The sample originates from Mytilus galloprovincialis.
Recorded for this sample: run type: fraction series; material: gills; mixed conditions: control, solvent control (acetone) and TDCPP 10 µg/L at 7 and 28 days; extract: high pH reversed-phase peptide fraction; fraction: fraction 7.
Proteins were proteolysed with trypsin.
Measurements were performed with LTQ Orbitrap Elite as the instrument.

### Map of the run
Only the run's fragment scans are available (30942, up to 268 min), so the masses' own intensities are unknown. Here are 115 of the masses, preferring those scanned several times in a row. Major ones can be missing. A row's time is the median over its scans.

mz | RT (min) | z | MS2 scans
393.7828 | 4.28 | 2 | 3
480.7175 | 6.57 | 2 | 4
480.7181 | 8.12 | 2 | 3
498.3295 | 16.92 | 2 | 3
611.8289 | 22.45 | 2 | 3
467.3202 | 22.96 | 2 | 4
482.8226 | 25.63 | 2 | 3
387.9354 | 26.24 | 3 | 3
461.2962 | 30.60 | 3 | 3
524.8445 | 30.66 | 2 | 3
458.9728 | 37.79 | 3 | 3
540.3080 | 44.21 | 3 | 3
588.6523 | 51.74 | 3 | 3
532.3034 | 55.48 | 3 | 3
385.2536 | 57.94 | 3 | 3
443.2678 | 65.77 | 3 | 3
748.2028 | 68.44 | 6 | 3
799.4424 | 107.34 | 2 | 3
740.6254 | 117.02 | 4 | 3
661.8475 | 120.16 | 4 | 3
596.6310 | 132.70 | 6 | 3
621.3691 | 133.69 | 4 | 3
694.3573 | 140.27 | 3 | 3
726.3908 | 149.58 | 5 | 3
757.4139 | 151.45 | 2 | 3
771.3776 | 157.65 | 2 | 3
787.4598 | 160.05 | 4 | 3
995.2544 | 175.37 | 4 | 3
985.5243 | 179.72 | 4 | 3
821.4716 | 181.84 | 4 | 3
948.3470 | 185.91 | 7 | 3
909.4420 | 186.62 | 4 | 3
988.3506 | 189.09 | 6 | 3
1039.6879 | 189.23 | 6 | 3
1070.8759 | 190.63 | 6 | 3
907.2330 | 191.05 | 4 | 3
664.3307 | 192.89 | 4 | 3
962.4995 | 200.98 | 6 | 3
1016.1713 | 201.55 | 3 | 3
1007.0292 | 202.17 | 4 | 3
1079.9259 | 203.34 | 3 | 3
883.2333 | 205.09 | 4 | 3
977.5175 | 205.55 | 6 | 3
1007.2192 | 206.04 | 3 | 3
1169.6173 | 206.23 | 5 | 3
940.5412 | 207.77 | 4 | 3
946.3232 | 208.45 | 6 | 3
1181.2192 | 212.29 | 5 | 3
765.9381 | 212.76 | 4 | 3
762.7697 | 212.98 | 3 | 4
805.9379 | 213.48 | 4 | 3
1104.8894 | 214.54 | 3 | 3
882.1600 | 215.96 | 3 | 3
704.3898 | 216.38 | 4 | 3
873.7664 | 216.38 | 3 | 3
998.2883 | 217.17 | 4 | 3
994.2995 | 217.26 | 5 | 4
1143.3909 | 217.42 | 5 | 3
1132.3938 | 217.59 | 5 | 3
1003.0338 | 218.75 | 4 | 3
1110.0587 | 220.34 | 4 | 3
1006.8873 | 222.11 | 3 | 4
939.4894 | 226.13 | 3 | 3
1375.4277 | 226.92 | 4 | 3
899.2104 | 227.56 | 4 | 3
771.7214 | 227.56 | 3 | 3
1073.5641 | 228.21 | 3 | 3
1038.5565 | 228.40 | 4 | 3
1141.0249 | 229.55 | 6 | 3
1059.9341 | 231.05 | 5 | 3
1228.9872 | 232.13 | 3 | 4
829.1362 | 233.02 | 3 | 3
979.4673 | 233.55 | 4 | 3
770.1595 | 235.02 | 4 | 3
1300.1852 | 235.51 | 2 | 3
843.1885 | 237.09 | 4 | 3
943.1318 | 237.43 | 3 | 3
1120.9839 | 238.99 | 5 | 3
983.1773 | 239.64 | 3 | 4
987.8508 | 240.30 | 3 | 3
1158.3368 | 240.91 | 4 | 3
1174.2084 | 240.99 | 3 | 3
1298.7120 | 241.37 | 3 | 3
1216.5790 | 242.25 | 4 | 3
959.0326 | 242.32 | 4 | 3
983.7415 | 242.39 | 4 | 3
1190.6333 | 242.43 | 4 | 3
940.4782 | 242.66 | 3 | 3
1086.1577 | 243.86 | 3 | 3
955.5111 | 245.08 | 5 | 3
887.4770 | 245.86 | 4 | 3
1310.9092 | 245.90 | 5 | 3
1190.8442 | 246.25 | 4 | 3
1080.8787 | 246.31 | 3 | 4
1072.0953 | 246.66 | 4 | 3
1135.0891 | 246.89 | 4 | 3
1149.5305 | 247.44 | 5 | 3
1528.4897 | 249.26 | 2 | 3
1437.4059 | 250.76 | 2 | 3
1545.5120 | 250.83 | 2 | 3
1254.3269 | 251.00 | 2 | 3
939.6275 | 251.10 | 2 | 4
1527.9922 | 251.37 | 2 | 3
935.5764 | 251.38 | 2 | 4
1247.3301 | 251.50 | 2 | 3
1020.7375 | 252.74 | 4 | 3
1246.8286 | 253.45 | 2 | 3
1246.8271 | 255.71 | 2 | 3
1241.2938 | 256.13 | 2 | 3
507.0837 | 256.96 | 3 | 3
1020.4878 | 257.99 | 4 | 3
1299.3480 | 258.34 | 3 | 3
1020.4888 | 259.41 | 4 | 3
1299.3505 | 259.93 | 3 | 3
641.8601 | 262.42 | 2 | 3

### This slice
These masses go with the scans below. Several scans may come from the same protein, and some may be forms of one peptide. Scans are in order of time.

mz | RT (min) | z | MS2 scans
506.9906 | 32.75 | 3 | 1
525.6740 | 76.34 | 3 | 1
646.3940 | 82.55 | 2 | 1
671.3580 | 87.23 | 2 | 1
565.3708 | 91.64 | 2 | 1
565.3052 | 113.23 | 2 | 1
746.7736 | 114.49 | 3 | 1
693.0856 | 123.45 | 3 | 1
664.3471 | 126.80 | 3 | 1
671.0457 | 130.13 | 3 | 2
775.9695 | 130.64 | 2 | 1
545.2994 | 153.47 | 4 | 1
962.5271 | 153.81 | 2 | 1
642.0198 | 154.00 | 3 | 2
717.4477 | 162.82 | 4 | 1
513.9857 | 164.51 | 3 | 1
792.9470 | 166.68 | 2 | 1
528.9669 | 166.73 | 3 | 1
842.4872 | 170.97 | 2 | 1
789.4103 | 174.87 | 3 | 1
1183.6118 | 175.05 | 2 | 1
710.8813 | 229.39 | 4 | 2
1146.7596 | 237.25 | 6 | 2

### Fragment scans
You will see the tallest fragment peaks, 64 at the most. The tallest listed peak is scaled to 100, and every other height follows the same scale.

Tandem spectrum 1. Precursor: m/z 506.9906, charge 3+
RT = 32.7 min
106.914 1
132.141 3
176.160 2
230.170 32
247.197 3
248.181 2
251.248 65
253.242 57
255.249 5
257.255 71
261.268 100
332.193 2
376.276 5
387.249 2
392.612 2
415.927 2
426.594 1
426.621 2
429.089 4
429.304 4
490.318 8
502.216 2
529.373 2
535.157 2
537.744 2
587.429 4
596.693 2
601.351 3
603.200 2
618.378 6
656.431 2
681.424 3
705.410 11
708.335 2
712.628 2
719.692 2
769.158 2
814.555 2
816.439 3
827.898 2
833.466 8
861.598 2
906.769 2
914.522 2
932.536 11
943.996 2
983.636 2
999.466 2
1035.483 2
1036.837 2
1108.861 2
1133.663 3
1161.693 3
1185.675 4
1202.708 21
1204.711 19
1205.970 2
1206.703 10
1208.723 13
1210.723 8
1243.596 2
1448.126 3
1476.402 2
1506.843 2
Sequence: [TMT6plex]-K[TMT6plex]VQSQNK[TMT6plex]
Match probability: 0.90
Source protein: Translation initiation factor 4E (MGAL_10B077300, A0A8B6BYL3)
Matched peaks: 230.17 cleaved tag; 705.41 y(4); 932.54 y(6); 833.47 y(5); 490.32 y(2); 618.38 y(3); 376.28 y(1); 587.43 b(1); 816.44 y(5)-NH3; 601.35 y(3)-NH3; 914.52 y(6)-H2O; 814.56 b(3)

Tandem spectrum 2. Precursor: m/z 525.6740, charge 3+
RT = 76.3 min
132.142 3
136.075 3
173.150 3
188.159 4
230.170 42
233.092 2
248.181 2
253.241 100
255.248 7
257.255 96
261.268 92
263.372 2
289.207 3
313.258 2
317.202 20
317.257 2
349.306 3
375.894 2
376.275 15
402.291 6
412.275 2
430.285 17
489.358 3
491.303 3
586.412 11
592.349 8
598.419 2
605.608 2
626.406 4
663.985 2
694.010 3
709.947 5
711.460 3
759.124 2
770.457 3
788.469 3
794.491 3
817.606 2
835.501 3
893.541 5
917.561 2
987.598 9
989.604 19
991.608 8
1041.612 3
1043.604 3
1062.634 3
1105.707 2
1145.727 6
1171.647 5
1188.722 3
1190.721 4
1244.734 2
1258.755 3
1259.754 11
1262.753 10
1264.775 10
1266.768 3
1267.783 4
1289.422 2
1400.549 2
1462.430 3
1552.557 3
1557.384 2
Sequence: [TMT6plex]-SIPVK[TMT6plex]TDK[TMT6plex]
Match probability: 0.90
Source protein: Fibrillin 1 (MGAL_10B036187, A0A8B6GUZ8)
Matched peaks: 230.17 cleaved tag; 317.20 b(1); 430.29 b(2); 376.28 y(1); 592.35 y(3); 402.29 a(2); 1145.73 y(6); 626.41 b(4); 491.30 y(2); 289.21 a(1); 412.28 b(2)-H2O

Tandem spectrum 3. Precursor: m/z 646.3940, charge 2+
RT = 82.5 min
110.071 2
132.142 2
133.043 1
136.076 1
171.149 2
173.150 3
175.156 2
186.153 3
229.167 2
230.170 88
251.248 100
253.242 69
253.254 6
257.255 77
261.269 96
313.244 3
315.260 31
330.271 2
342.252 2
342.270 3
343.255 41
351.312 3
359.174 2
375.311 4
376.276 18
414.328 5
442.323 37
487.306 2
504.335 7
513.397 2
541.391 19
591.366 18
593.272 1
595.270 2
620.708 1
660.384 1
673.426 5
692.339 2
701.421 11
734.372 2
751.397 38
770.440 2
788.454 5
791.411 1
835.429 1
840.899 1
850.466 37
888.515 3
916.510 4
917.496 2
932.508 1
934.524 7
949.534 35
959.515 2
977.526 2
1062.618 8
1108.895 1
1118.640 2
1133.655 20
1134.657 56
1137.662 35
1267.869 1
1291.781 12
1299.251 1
Sequence: [TMT6plex]-IVVC[Carbamidomethyl]SQK[TMT6plex]
Match probability: 0.99
Source protein: Peptidase S9 prolyl oligopeptidase catalytic domain-containing protein (MGAL_10B015436, A0A8B6CZV8)
Matched peaks: 230.17 cleaved tag; 343.26 b(1); 751.40 y(4); 442.32 b(2); 850.47 y(5); 949.53 y(6); 315.26 a(1); 541.39 b(3); 591.37 y(3); 376.28 y(1); 1291.78 precursor; 701.42 b(4); 504.34 y(2); 673.43 a(4); 788.45 b(5); 414.33 a(2); 916.51 b(6); 888.52 a(6); 513.40 a(3); 487.31 y(2)-NH3; 770.44 b(5)-H2O; 734.37 y(4)-NH3; 359.17 int(VVC[Carbamidomethyl]); 133.04 immonium C(cam); 932.51 y(6)-NH3

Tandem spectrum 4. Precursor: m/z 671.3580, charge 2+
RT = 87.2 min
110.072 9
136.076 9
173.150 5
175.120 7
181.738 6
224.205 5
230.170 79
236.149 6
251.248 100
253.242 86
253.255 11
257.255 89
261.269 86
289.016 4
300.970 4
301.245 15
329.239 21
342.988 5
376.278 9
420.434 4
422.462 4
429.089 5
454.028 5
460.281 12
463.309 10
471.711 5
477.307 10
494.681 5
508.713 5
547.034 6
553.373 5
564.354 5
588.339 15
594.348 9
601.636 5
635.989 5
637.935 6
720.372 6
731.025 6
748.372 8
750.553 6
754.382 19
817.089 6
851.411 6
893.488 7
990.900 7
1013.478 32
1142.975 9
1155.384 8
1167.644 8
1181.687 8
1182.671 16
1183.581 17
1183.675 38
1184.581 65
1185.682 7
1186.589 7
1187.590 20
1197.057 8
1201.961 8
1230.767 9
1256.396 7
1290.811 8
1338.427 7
Sequence: [TMT6plex]-VMQC[Carbamidomethyl]MSK[TMT6plex]
Match probability: 0.90
Source protein: TIR domain-containing protein (MGAL_10B013176, A0A8B6DNE6)
Matched peaks: 230.17 cleaved tag; 1013.48 y(6); 329.24 b(1); 754.38 y(4); 301.25 a(1); 588.34 b(3); 460.28 b(2); 463.31 y(2); 376.28 y(1); 594.35 y(3); 748.37 b(4); 720.37 a(4)

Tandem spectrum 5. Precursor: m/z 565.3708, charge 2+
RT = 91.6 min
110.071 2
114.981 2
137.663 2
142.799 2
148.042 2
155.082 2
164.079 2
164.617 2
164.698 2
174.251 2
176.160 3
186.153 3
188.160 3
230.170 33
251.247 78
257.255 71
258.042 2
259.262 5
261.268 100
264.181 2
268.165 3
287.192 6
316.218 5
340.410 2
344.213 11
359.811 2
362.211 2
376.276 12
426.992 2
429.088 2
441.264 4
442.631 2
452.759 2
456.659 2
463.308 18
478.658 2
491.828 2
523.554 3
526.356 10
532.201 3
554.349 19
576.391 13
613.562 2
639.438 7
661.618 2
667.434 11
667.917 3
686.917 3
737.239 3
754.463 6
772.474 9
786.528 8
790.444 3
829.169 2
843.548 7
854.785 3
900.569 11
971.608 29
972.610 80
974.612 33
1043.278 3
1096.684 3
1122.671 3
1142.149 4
Sequence: [TMT6plex]-GGPLLSK[TMT6plex]
Match probability: 0.75
Source protein: Mitochondria-eating protein (MGAL_10B058981, A0A8B6HT72), if the peptide is right
Matched peaks: 230.17 cleaved tag; 554.35 b(4); 463.31 y(2); 576.39 y(3); 376.28 y(1); 667.43 b(5); 344.21 b(2); 526.36 a(4); 786.53 y(5); 639.44 a(5); 843.55 y(6); 287.19 b(1); 754.46 b(6); 316.22 a(2); 441.26 b(3)

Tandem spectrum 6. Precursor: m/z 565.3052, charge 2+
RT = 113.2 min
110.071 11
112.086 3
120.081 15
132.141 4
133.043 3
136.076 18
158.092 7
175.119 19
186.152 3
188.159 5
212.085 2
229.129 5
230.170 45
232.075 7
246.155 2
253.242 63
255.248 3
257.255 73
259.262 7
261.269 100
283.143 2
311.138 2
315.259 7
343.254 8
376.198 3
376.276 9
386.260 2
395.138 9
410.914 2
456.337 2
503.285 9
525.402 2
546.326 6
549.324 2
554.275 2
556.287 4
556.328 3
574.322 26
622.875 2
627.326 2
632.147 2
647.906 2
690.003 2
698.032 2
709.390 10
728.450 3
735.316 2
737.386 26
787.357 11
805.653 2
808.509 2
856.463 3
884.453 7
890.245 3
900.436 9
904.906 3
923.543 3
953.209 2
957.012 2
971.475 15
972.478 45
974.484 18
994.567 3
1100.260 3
Sequence: [TMT6plex]-IC[Carbamidomethyl]AYFAR
Match probability: 0.99
Source protein: Translation initiation factor 4E (MGAL_10B077300, A0A8B6BYL3)
Matched peaks: 230.17 cleaved tag; 737.39 b(4); 574.32 b(3); 175.12 y(1); 136.08 immonium Y; 120.08 immonium F; 787.36 y(6); 709.39 a(4); 395.14 int(C[Carbamidomethyl]AY); 503.29 b(2); 343.25 b(1); 158.09 y(1)-NH3; 315.26 a(1); 884.45 b(5); 546.33 a(3); 229.13 y(2)-NH3; 556.29 y(4); 856.46 a(5); 112.09 immonium R-NH3; 133.04 immonium C(cam); 376.20 y(3)-NH3; 246.16 y(2); 627.33 y(5)

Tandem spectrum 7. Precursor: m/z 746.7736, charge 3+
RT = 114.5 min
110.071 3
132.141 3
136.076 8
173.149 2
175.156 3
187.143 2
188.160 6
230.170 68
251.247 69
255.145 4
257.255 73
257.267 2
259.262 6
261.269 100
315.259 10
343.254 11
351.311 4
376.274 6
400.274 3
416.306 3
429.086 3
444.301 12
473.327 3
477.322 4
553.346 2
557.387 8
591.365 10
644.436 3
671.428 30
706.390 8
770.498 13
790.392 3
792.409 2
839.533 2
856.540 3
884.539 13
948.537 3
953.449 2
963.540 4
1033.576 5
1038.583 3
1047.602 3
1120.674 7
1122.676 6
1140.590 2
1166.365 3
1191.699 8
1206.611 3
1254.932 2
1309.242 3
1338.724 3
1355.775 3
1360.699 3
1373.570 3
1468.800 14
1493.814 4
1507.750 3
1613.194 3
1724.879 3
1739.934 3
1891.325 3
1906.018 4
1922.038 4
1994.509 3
Sequence: [TMT6plex]-LTLNVNYAGK[TMT6plex]DNTK[TMT6plex]
Match probability: 0.99
Source protein: KY-like immunoglobulin-like domain-containing protein (MGAL_10B048106, A0A8B6CNV4)
Matched peaks: 230.17 cleaved tag; 671.43 b(4); 1468.80 y(9); 884.54 b(6); 770.50 b(5); 444.30 b(2); 343.25 b(1); 591.37 y(3); 315.26 a(1); 136.08 immonium Y; 706.39 y(4); 557.39 b(3); 1191.70 y(7); 1120.67 y(6); 376.27 y(1); 477.32 y(2); 948.54 y(13)++; 856.54 a(6); 416.31 a(2); 1047.60 b(7)

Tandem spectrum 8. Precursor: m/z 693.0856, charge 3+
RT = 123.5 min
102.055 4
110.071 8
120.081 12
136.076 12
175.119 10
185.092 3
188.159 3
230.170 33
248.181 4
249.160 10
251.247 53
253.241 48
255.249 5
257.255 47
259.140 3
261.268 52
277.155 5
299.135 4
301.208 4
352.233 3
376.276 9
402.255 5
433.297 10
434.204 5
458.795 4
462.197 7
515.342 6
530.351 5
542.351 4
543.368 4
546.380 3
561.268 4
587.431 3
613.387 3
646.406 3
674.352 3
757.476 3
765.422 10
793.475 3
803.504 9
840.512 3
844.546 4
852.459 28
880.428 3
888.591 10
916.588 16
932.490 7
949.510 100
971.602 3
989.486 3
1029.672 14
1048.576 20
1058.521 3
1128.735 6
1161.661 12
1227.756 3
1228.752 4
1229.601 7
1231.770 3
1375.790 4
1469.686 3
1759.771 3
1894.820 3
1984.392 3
Sequence: [TMT6plex]-K[TMT6plex]DTIIVPSGGYVITR
Match probability: 0.99
Source protein: Uncharacterized protein (MGAL_10B039392, A0A8B6ENM9)
Matched peaks: 949.51 y(9); 230.17 cleaved tag; 852.46 y(8); 1048.58 y(10); 916.59 b(4); 1029.67 b(5); 1161.66 y(11); 136.08 immonium Y; 175.12 y(1); 765.42 y(7); 888.59 a(4); 803.50 b(3); 462.20 int(PSGGY); 932.49 y(9)-NH3; 515.34 b(5)++; 1128.74 b(6); 402.26 b(3)++; 299.14 int(PSGG); 458.80 b(4)++; 1375.79 y(13); 561.27 int(PSGGYV); 259.14 y(2)-NH3; 587.43 b(1)

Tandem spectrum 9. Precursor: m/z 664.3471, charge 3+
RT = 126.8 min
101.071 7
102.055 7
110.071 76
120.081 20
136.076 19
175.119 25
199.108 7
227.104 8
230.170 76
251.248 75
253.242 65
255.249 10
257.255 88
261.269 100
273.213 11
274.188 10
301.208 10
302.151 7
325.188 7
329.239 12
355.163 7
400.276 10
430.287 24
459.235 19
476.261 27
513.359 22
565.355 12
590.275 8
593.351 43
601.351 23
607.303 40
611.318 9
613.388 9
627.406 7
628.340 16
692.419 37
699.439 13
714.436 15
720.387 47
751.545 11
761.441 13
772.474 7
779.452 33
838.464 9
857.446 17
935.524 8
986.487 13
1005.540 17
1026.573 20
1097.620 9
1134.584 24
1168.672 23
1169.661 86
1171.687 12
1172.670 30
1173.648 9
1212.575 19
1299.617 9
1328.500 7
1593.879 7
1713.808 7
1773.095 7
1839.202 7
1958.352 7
Sequence: [TMT6plex]-VTYVSPEEHIMPGFR
Match probability: 0.99
Source protein: TIR domain-containing protein (MGAL_10B013176, A0A8B6DNE6)
Matched peaks: 230.17 cleaved tag; 110.07 immonium H; 720.39 y(6); 593.35 b(3); 607.30 y(5); 692.42 b(4); 779.45 b(5); 476.26 y(4); 175.12 y(1); 1134.58 b(8); 430.29 b(2); 120.08 immonium F; 136.08 immonium Y; 459.24 y(4)-NH3; 1212.58 y(10); 1005.54 b(7); 857.45 y(7); 986.49 y(8); 761.44 b(5)-H2O; 565.36 a(3); 329.24 b(1); 1299.62 y(11); 590.28 y(5)-NH3; 302.15 int(PGF); 102.06 immonium E

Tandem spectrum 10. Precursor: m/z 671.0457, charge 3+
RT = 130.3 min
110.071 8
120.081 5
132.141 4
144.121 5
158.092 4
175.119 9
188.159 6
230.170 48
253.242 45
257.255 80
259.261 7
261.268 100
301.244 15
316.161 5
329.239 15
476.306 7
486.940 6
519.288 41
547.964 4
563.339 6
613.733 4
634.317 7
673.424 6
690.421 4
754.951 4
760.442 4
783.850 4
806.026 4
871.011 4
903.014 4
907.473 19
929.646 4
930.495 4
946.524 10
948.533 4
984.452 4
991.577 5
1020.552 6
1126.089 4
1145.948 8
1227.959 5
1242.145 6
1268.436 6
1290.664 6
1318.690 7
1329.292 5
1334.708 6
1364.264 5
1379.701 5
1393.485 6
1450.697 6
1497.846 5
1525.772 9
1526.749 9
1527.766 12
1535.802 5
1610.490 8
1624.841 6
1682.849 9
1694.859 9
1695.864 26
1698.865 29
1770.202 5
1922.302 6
Sequence: [TMT6plex]-VFSTQDLK[TMT6plex]DSVTGR
Match probability: 0.99
Source protein: L-xylulose reductase (MGAL_10B008410, A0A8B6DA65)
Matched peaks: 230.17 cleaved tag; 519.29 y(5); 907.47 b(6); 329.24 b(1); 301.24 a(1); 175.12 y(1); 476.31 b(2); 634.32 y(6); 1020.55 b(7); 563.34 b(3); 120.08 immonium F; 316.16 y(3)-NH3; 991.58 y(7); 158.09 y(1)-NH3

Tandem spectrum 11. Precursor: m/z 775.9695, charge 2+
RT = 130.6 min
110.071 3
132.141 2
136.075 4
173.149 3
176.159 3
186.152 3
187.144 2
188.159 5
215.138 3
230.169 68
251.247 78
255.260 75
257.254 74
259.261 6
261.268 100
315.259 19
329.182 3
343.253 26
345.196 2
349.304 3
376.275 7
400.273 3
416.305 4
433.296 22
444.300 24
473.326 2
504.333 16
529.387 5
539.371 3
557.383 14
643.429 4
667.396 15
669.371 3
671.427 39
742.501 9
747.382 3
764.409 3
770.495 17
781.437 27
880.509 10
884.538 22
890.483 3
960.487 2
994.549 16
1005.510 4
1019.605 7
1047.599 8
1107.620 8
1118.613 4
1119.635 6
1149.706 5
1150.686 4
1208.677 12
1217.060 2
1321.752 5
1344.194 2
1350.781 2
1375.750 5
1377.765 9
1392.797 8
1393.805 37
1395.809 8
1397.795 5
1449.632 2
Compared with scan 7, the neutral mass is about 687.37 Da lighter. Recurring here: that scan's b(1), b(2), b(3), b(4), b(5), b(6), b(7) and y(1). Shifted by that mass: scan 7's y(6) to 433.30 (y(2) here), y(7) to 504.33 (y(3) here), y(9) to 781.44 (y(5) here).
Sequence: [TMT6plex]-LTLNVNYAGK[TMT6plex]
Match probability: 0.99
Source protein: KY-like immunoglobulin-like domain-containing protein (MGAL_10B048106, A0A8B6CNV4)
Matched peaks: 230.17 cleaved tag; 671.43 b(4); 781.44 y(5); 343.25 b(1); 444.30 b(2); 884.54 b(6); 433.30 y(2); 315.26 a(1); 770.50 b(5); 504.33 y(3); 994.55 y(7); 667.40 y(4); 557.38 b(3); 1208.68 y(9); 880.51 y(6); 742.50 a(5); 1047.60 b(7); 1019.61 a(7); 376.28 y(1); 529.39 a(3); 643.43 a(4); 136.08 immonium Y; 416.31 a(2); 329.18 int(TLN); 764.41 y(5)-NH3; 539.37 b(3)-H2O

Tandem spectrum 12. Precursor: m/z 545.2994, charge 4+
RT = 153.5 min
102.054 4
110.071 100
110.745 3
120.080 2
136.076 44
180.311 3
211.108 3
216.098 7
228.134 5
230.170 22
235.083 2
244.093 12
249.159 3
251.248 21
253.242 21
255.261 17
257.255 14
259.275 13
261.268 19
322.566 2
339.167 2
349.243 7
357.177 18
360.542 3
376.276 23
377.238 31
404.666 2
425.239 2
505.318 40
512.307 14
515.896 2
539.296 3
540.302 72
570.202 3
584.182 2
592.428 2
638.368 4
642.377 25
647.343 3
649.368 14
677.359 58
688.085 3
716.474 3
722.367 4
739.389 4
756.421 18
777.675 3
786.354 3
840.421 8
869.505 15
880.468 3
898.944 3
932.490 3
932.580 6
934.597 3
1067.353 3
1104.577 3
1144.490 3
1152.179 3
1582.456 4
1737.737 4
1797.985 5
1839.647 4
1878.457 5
Sequence: [TMT6plex]-FYHYLNEILNHEK[TMT6plex]
Match probability: 0.99
Source protein: TIR domain-containing protein (MGAL_10B013176, A0A8B6DNE6)
Matched peaks: 110.07 immonium H; 540.30 b(2); 677.36 b(3); 136.08 immonium Y; 505.32 y(2); 377.24 b(1); 642.38 y(3); 376.28 y(1); 230.17 cleaved tag; 357.18 int(LNE); 756.42 y(4); 869.51 y(5); 649.37 a(3); 512.31 a(2); 244.09 int(NE); 840.42 b(4); 349.24 a(1); 216.10 int(NE-CO); 228.13 int(LN); 739.39 y(4)-NH3; 102.05 immonium E; 120.08 immonium F; 339.17 int(LNE-H2O)

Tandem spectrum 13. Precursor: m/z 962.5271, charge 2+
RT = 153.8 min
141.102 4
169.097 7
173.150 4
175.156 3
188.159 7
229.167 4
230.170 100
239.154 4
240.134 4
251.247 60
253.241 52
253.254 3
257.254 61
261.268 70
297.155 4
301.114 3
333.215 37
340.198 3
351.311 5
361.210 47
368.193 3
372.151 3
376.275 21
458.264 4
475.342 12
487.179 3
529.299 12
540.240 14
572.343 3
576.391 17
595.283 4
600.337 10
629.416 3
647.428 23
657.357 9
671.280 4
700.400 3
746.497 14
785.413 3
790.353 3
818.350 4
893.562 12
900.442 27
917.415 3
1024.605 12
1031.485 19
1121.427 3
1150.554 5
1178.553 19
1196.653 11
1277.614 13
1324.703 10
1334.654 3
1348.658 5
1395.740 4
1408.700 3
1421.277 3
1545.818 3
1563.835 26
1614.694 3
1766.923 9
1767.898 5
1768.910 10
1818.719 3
Sequence: [TMT6plex]-MPAAGAGDMFVATVK[TMT6plex]
Match probability: 0.99
Source protein: Large ribosomal subunit protein uL14 (AM593_04477, A0A3R5Q2L8)
Matched peaks: 230.17 cleaved tag; 361.21 b(1); 333.22 a(1); 900.44 b(8); 1563.84 y(14); 647.43 y(4); 376.28 y(1); 1178.55 b(10); 1031.49 b(9); 576.39 y(3); 746.50 y(5); 1277.61 b(11); 1024.61 y(7); 475.34 y(2); 893.56 y(6); 529.30 b(3); 1196.65 y(9); 600.34 b(4); 1324.70 y(11); 657.36 b(5); 169.10 int(PA); 1150.55 a(10); 1348.66 b(12); 1395.74 y(12); 297.16 int(PAAG); 240.13 int(PAA); 458.26 b(2); 141.10 int(PA-CO); 572.34 a(4); 1545.82 y(14)-H2O; 301.11 int(GAGD); 629.42 y(4)-H2O; 368.19 int(PAAGA); 785.41 b(7)

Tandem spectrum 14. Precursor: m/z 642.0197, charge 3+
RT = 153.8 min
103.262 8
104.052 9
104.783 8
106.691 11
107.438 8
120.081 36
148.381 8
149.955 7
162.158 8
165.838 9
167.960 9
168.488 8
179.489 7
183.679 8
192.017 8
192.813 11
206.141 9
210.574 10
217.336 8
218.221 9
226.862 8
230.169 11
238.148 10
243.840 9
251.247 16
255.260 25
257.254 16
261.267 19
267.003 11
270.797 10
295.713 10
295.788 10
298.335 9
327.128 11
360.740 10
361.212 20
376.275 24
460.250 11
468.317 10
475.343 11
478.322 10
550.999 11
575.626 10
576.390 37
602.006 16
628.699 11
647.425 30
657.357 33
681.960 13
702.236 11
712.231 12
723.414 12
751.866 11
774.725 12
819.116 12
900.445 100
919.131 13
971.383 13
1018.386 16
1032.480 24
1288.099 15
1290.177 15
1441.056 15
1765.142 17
The same neutral mass as scan 13, at another charge and at about the same time. The peaks in common include scan 13's b(1), b(5), b(8), y(1), y(2), y(3) and y(4).
Sequence: [TMT6plex]-MPAAGAGDMFVATVK[TMT6plex]
Match probability: 0.99
Source protein: Large ribosomal subunit protein uL14 (AM593_04477, A0A3R5Q2L8)
Matched peaks: 900.45 b(8); 576.39 y(3); 120.08 immonium F; 657.36 b(5); 647.43 y(4); 376.28 y(1); 361.21 b(1); 230.17 cleaved tag; 475.34 y(2); 104.05 immonium M

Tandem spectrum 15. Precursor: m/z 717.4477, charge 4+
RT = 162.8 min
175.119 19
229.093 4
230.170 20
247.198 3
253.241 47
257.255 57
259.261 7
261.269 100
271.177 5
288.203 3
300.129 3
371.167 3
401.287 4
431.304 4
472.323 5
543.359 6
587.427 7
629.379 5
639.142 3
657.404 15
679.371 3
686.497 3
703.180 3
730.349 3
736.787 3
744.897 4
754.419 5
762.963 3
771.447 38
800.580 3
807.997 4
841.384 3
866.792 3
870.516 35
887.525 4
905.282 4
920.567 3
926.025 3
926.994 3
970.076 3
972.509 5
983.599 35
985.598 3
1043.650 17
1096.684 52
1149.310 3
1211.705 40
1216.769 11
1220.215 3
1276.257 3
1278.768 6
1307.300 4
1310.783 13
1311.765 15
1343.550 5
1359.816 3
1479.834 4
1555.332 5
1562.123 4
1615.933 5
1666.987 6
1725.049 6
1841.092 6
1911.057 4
Sequence: [TMT6plex]-K[TMT6plex]VIEDVGK[TMT6plex]VDLLVNNAAIIR
Match probability: 0.99
Source protein: L-xylulose reductase (MGAL_10B008410, A0A8B6DA65)
Matched peaks: 1096.68 y(10); 1211.71 y(11); 771.45 y(7); 983.60 y(9); 870.52 y(8); 230.17 cleaved tag; 175.12 y(1); 1043.65 b(5); 657.40 y(6); 1310.78 y(12); 587.43 b(1); 1725.05 y(14); 543.36 y(5); 629.38 int(DVGK[TMT6plex]); 754.42 y(7)-NH3; 271.18 y(2)-NH3; 472.32 y(4); 229.09 int(NN); 401.29 y(3); 686.50 b(2); 371.17 int(NNAA); 300.13 int(NNA); 970.08 y(16)++; 288.20 y(2)

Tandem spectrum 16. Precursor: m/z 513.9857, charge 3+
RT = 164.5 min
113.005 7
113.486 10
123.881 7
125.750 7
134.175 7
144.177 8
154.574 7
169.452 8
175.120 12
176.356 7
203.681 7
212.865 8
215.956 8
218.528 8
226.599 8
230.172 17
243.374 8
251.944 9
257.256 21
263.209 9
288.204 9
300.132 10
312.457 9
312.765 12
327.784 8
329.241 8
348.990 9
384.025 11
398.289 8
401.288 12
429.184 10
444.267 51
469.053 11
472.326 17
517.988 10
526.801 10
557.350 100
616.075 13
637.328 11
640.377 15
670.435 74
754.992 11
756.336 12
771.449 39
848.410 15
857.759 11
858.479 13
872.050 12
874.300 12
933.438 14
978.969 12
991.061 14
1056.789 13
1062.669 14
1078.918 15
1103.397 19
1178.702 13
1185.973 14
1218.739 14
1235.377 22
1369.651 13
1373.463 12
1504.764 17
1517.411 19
Compared with scan 15, this peptide measures about 1326.83 Da lighter. Shared peaks include that scan's y(1), y(2), y(3), y(4) and y(7).
Sequence: [TMT6plex]-VDLLVNNAAIIR
Match probability: 0.99
Source protein: L-xylulose reductase (MGAL_10B008410, A0A8B6DA65)
Matched peaks: 557.35 b(3); 670.44 b(4); 444.27 b(2); 771.45 y(7); 230.17 cleaved tag; 472.33 y(4); 640.38 y(6)-NH3; 175.12 y(1); 401.29 y(3); 300.13 int(NNA); 288.20 y(2); 329.24 b(1)

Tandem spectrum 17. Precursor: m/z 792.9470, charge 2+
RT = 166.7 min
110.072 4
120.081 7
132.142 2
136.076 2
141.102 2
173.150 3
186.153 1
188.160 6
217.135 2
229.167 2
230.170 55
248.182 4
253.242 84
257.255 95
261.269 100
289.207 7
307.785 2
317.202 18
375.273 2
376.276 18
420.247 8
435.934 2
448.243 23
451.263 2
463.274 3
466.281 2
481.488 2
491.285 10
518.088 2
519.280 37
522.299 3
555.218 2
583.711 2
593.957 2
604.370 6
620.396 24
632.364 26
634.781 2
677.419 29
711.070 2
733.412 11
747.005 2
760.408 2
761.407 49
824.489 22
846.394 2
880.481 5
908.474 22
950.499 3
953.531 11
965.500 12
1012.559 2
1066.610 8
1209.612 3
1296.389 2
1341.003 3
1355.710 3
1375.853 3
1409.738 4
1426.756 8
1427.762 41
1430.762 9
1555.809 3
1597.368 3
Sequence: [TMT6plex]-SMALEFGPFK[TMT6plex]
Match probability: 0.99
Source protein: L-xylulose reductase (MGAL_10B008410, A0A8B6DA65)
Matched peaks: 230.17 cleaved tag; 761.41 b(5); 519.28 b(3); 677.42 y(4); 632.36 b(4); 620.40 y(3); 448.24 b(2); 824.49 y(5); 908.47 b(6); 317.20 b(1); 376.28 y(1); 965.50 b(7); 733.41 a(5); 953.53 y(6); 491.29 a(3); 1066.61 y(7); 420.25 a(2); 120.08 immonium F; 289.21 a(1); 604.37 a(4); 880.48 a(6); 1209.61 b(9)

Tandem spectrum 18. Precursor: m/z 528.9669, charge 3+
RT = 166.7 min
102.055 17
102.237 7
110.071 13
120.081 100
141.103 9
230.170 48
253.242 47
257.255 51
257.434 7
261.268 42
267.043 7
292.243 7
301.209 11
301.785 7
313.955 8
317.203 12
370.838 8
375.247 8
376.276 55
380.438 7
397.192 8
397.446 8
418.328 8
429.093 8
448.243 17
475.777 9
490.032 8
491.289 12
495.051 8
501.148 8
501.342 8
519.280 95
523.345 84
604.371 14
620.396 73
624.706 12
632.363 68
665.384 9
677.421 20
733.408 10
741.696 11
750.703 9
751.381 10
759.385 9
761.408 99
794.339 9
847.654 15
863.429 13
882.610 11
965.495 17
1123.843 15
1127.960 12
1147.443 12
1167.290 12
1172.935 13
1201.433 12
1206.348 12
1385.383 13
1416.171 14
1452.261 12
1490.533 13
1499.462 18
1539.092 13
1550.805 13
The same neutral mass as scan 17, in a different charge state and at about the same time. Recurring here: scan 17's b(2), b(3), b(4), b(5), b(7), y(1), y(3) and y(4).
Sequence: [TMT6plex]-SMALEFGPFK[TMT6plex]
Match probability: 0.99
Source protein: L-xylulose reductase (MGAL_10B008410, A0A8B6DA65)
Matched peaks: 120.08 immonium F; 761.41 b(5); 519.28 b(3); 523.35 y(2); 620.40 y(3); 632.36 b(4); 376.28 y(1); 230.17 cleaved tag; 677.42 y(4); 102.06 immonium E; 448.24 b(2); 965.50 b(7); 604.37 a(4); 317.20 b(1); 491.29 a(3); 733.41 a(5)

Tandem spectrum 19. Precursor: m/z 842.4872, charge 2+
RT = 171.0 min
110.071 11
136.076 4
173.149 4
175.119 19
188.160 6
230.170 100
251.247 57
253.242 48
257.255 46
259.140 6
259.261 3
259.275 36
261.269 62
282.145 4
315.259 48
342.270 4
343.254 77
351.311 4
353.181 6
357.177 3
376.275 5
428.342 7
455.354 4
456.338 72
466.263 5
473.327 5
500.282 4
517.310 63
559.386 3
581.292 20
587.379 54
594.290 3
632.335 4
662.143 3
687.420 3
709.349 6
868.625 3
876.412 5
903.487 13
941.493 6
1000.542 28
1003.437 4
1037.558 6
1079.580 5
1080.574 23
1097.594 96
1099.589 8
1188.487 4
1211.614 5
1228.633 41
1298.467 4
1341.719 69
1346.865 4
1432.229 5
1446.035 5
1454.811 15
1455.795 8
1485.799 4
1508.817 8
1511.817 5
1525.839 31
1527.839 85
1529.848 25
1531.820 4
Sequence: [TMT6plex]-IIMPPSALDQLTR
Match probability: 0.99
Source protein: Ubiquitin fusion degradation protein 1 (MGAL_10B074245, A0A8B6GXN4)
Matched peaks: 230.17 cleaved tag; 1097.59 y(10); 343.25 b(1); 456.34 b(2); 1341.72 y(12); 517.31 y(4); 587.38 b(3); 315.26 a(1); 1228.63 y(11); 1000.54 y(9); 1080.57 y(10)-NH3; 581.29 int(PPSALD); 175.12 y(1); 903.49 y(8); 428.34 a(2); 353.18 int(PPSA); 259.14 y(2)-NH3; 466.26 int(PPSAL); 1079.58 y(10)-H2O; 1211.61 y(11)-NH3; 632.34 y(5); 282.15 int(PPS); 500.28 y(4)-NH3; 559.39 a(3); 357.18 int(LDQ)

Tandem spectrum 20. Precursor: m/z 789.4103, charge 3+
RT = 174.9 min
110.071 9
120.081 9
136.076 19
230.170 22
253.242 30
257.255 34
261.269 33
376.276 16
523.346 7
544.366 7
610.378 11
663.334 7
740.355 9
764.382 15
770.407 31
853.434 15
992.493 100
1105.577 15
Sequence: [TMT6plex]-VC[Carbamidomethyl]SSTLDIYTNIC[Carbamidomethyl]SFK[TMT6plex]
Match probability: 0.99
Source protein: Fibrillin 1 (MGAL_10B036187, A0A8B6GUZ8)
Matched peaks: 992.49 b(7); 770.41 y(4); 230.17 cleaved tag; 136.08 immonium Y; 376.28 y(1); 764.38 b(5); 1105.58 b(8); 610.38 y(3); 120.08 immonium F; 663.33 b(4); 523.35 y(2)

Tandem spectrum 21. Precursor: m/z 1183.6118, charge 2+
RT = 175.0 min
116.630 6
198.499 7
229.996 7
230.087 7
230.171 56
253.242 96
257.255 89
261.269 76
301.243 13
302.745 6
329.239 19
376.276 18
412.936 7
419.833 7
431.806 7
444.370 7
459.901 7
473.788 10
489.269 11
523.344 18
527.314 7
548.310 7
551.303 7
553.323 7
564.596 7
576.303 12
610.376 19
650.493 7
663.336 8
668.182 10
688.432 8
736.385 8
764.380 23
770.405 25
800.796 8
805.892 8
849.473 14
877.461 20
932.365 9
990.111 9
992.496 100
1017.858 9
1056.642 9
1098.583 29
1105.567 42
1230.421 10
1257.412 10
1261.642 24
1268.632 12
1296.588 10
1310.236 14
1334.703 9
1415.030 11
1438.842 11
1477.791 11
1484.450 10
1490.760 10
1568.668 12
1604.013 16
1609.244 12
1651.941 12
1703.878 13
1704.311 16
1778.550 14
Same neutral mass as scan 20, in a different charge state and at about the same time. Recurring here: that scan's b(4), b(5), b(7), b(8), y(1), y(2), y(3) and y(4).
Sequence: [TMT6plex]-VC[Carbamidomethyl]SSTLDIYTNIC[Carbamidomethyl]SFK[TMT6plex]
Match probability: 0.99
Source protein: Fibrillin 1 (MGAL_10B036187, A0A8B6GUZ8)
Matched peaks: 992.50 b(7); 230.17 cleaved tag; 1105.57 b(8); 1098.58 y(7); 770.41 y(4); 1261.64 y(8); 764.38 b(5); 877.46 b(6); 610.38 y(3); 329.24 b(1); 523.34 y(2); 376.28 y(1); 849.47 a(6); 1703.88 y(12); 301.24 a(1); 576.30 b(3); 1268.63 b(9); 489.27 b(2); 663.34 b(4); 736.39 y(10)-H2O++; 548.31 a(3)

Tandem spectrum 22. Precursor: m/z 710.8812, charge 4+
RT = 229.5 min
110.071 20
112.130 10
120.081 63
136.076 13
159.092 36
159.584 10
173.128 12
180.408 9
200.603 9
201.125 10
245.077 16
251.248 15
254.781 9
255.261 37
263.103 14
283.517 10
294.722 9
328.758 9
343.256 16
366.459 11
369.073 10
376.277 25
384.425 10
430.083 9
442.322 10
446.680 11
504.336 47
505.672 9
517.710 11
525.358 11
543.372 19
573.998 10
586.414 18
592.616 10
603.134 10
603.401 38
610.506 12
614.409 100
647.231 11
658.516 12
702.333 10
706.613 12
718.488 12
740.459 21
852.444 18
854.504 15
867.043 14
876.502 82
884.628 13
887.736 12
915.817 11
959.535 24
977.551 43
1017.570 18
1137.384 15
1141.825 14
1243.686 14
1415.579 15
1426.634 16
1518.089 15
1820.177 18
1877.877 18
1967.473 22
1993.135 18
Sequence: [TMT6plex]-LVTAFDTVEDFWGLYNHVQK[TMT6plex]
Match probability: 0.99
Source protein: Translation initiation factor 4E (MGAL_10B077300, A0A8B6BYL3)
Matched peaks: 614.41 b(4); 876.50 b(6); 120.08 immonium F; 504.34 y(2); 977.55 b(7); 603.40 y(3); 159.09 immonium W; 376.28 y(1); 959.54 b(7)-H2O; 740.46 y(4); 110.07 immonium H; 543.37 b(3); 1017.57 y(6); 586.41 a(4); 245.08 int(ED); 343.26 b(1); 854.50 y(5); 263.10 int(FD); 136.08 immonium Y; 173.13 int(VT-CO); 525.36 b(3)-H2O; 442.32 b(2); 201.13 int(VT)

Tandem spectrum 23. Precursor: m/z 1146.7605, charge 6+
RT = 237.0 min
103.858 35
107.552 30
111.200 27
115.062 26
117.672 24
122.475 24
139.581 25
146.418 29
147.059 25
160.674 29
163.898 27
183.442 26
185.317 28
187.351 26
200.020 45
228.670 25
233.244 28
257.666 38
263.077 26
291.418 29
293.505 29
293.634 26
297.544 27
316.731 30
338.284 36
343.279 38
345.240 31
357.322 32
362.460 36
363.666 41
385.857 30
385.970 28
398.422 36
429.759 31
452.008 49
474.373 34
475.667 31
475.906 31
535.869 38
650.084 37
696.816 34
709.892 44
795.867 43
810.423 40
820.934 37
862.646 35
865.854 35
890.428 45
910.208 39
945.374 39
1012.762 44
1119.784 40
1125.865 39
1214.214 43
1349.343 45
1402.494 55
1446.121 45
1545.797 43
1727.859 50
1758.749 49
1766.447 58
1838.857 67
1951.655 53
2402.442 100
Sequence: no confident match

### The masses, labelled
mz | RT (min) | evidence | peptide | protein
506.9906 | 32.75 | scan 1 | [TMT6plex]-K[TMT6plex]VQSQNK[TMT6plex] | Translation initiation factor 4E (A0A8B6BYL3)
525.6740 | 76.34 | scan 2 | [TMT6plex]-SIPVK[TMT6plex]TDK[TMT6plex] | Fibrillin 1 (A0A8B6GUZ8)
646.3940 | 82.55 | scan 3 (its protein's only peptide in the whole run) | [TMT6plex]-IVVC[Carbamidomethyl]SQK[TMT6plex] | Peptidase S9 prolyl oligopeptidase catalytic domain-containing protein (A0A8B6CZV8) (rests on one peptide)
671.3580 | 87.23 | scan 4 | [TMT6plex]-VMQC[Carbamidomethyl]MSK[TMT6plex] | TIR domain-containing protein (A0A8B6DNE6)
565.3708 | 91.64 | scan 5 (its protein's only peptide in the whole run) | [TMT6plex]-GGPLLSK[TMT6plex] (uncertain) | Mitochondria-eating protein (A0A8B6HT72), if the peptide is right (rests on one peptide)
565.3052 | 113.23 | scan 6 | [TMT6plex]-IC[Carbamidomethyl]AYFAR | Translation initiation factor 4E (A0A8B6BYL3)
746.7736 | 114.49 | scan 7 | [TMT6plex]-LTLNVNYAGK[TMT6plex]DNTK[TMT6plex] | KY-like immunoglobulin-like domain-containing protein (A0A8B6CNV4)
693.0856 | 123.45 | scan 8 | [TMT6plex]-K[TMT6plex]DTIIVPSGGYVITR | Uncharacterized protein (A0A8B6ENM9)
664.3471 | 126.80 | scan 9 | [TMT6plex]-VTYVSPEEHIMPGFR | TIR domain-containing protein (A0A8B6DNE6)
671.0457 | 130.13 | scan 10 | [TMT6plex]-VFSTQDLK[TMT6plex]DSVTGR | L-xylulose reductase (A0A8B6DA65)
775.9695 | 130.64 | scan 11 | [TMT6plex]-LTLNVNYAGK[TMT6plex] | KY-like immunoglobulin-like domain-containing protein (A0A8B6CNV4)
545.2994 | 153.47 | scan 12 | [TMT6plex]-FYHYLNEILNHEK[TMT6plex] | TIR domain-containing protein (A0A8B6DNE6)
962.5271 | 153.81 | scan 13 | [TMT6plex]-MPAAGAGDMFVATVK[TMT6plex] | Large ribosomal subunit protein uL14 (A0A3R5Q2L8)
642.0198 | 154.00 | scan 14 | [TMT6plex]-MPAAGAGDMFVATVK[TMT6plex] | Large ribosomal subunit protein uL14 (A0A3R5Q2L8)
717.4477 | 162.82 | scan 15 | [TMT6plex]-K[TMT6plex]VIEDVGK[TMT6plex]VDLLVNNAAIIR | L-xylulose reductase (A0A8B6DA65)
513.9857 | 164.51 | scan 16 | [TMT6plex]-VDLLVNNAAIIR | L-xylulose reductase (A0A8B6DA65)
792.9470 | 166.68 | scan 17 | [TMT6plex]-SMALEFGPFK[TMT6plex] | L-xylulose reductase (A0A8B6DA65)
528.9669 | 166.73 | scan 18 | [TMT6plex]-SMALEFGPFK[TMT6plex] | L-xylulose reductase (A0A8B6DA65)
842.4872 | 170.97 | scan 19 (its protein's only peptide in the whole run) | [TMT6plex]-IIMPPSALDQLTR | Ubiquitin fusion degradation protein 1 (A0A8B6GXN4) (rests on one peptide)
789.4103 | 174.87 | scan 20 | [TMT6plex]-VC[Carbamidomethyl]SSTLDIYTNIC[Carbamidomethyl]SFK[TMT6plex] | Fibrillin 1 (A0A8B6GUZ8)
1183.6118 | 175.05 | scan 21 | [TMT6plex]-VC[Carbamidomethyl]SSTLDIYTNIC[Carbamidomethyl]SFK[TMT6plex] | Fibrillin 1 (A0A8B6GUZ8)
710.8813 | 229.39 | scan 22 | [TMT6plex]-LVTAFDTVEDFWGLYNHVQK[TMT6plex] | Translation initiation factor 4E (A0A8B6BYL3)
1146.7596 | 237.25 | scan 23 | unassigned | -

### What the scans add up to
- Scans 1, 6 and 22: 3 peptides of Translation initiation factor 4E (MGAL_10B077300, A0A8B6BYL3). These scans cover residues 409-415, 631-637 and 748-767 of its 903 residues.
- Scans 2, 20 and 21: 2 peptides of Fibrillin 1 (MGAL_10B036187, A0A8B6GUZ8). These scans cover residues 585-592 and 1118-1133 of its 1369 residues.
- Scans 4, 9 and 12: 3 peptides of TIR domain-containing protein (MGAL_10B013176, A0A8B6DNE6). These scans cover residues 58-72, 311-323 and 548-554 of its 730 residues.
- Scans 7 and 11: 2 peptides of KY-like immunoglobulin-like domain-containing protein (MGAL_10B048106, A0A8B6CNV4). These scans cover residues 196-209 of its 218 residues.
- Scans 10, 15, 16, 17 and 18: 4 peptides of L-xylulose reductase (MGAL_10B008410, A0A8B6DA65). These scans cover residues 47-66, 140-149 and 168-181 of its 229 residues.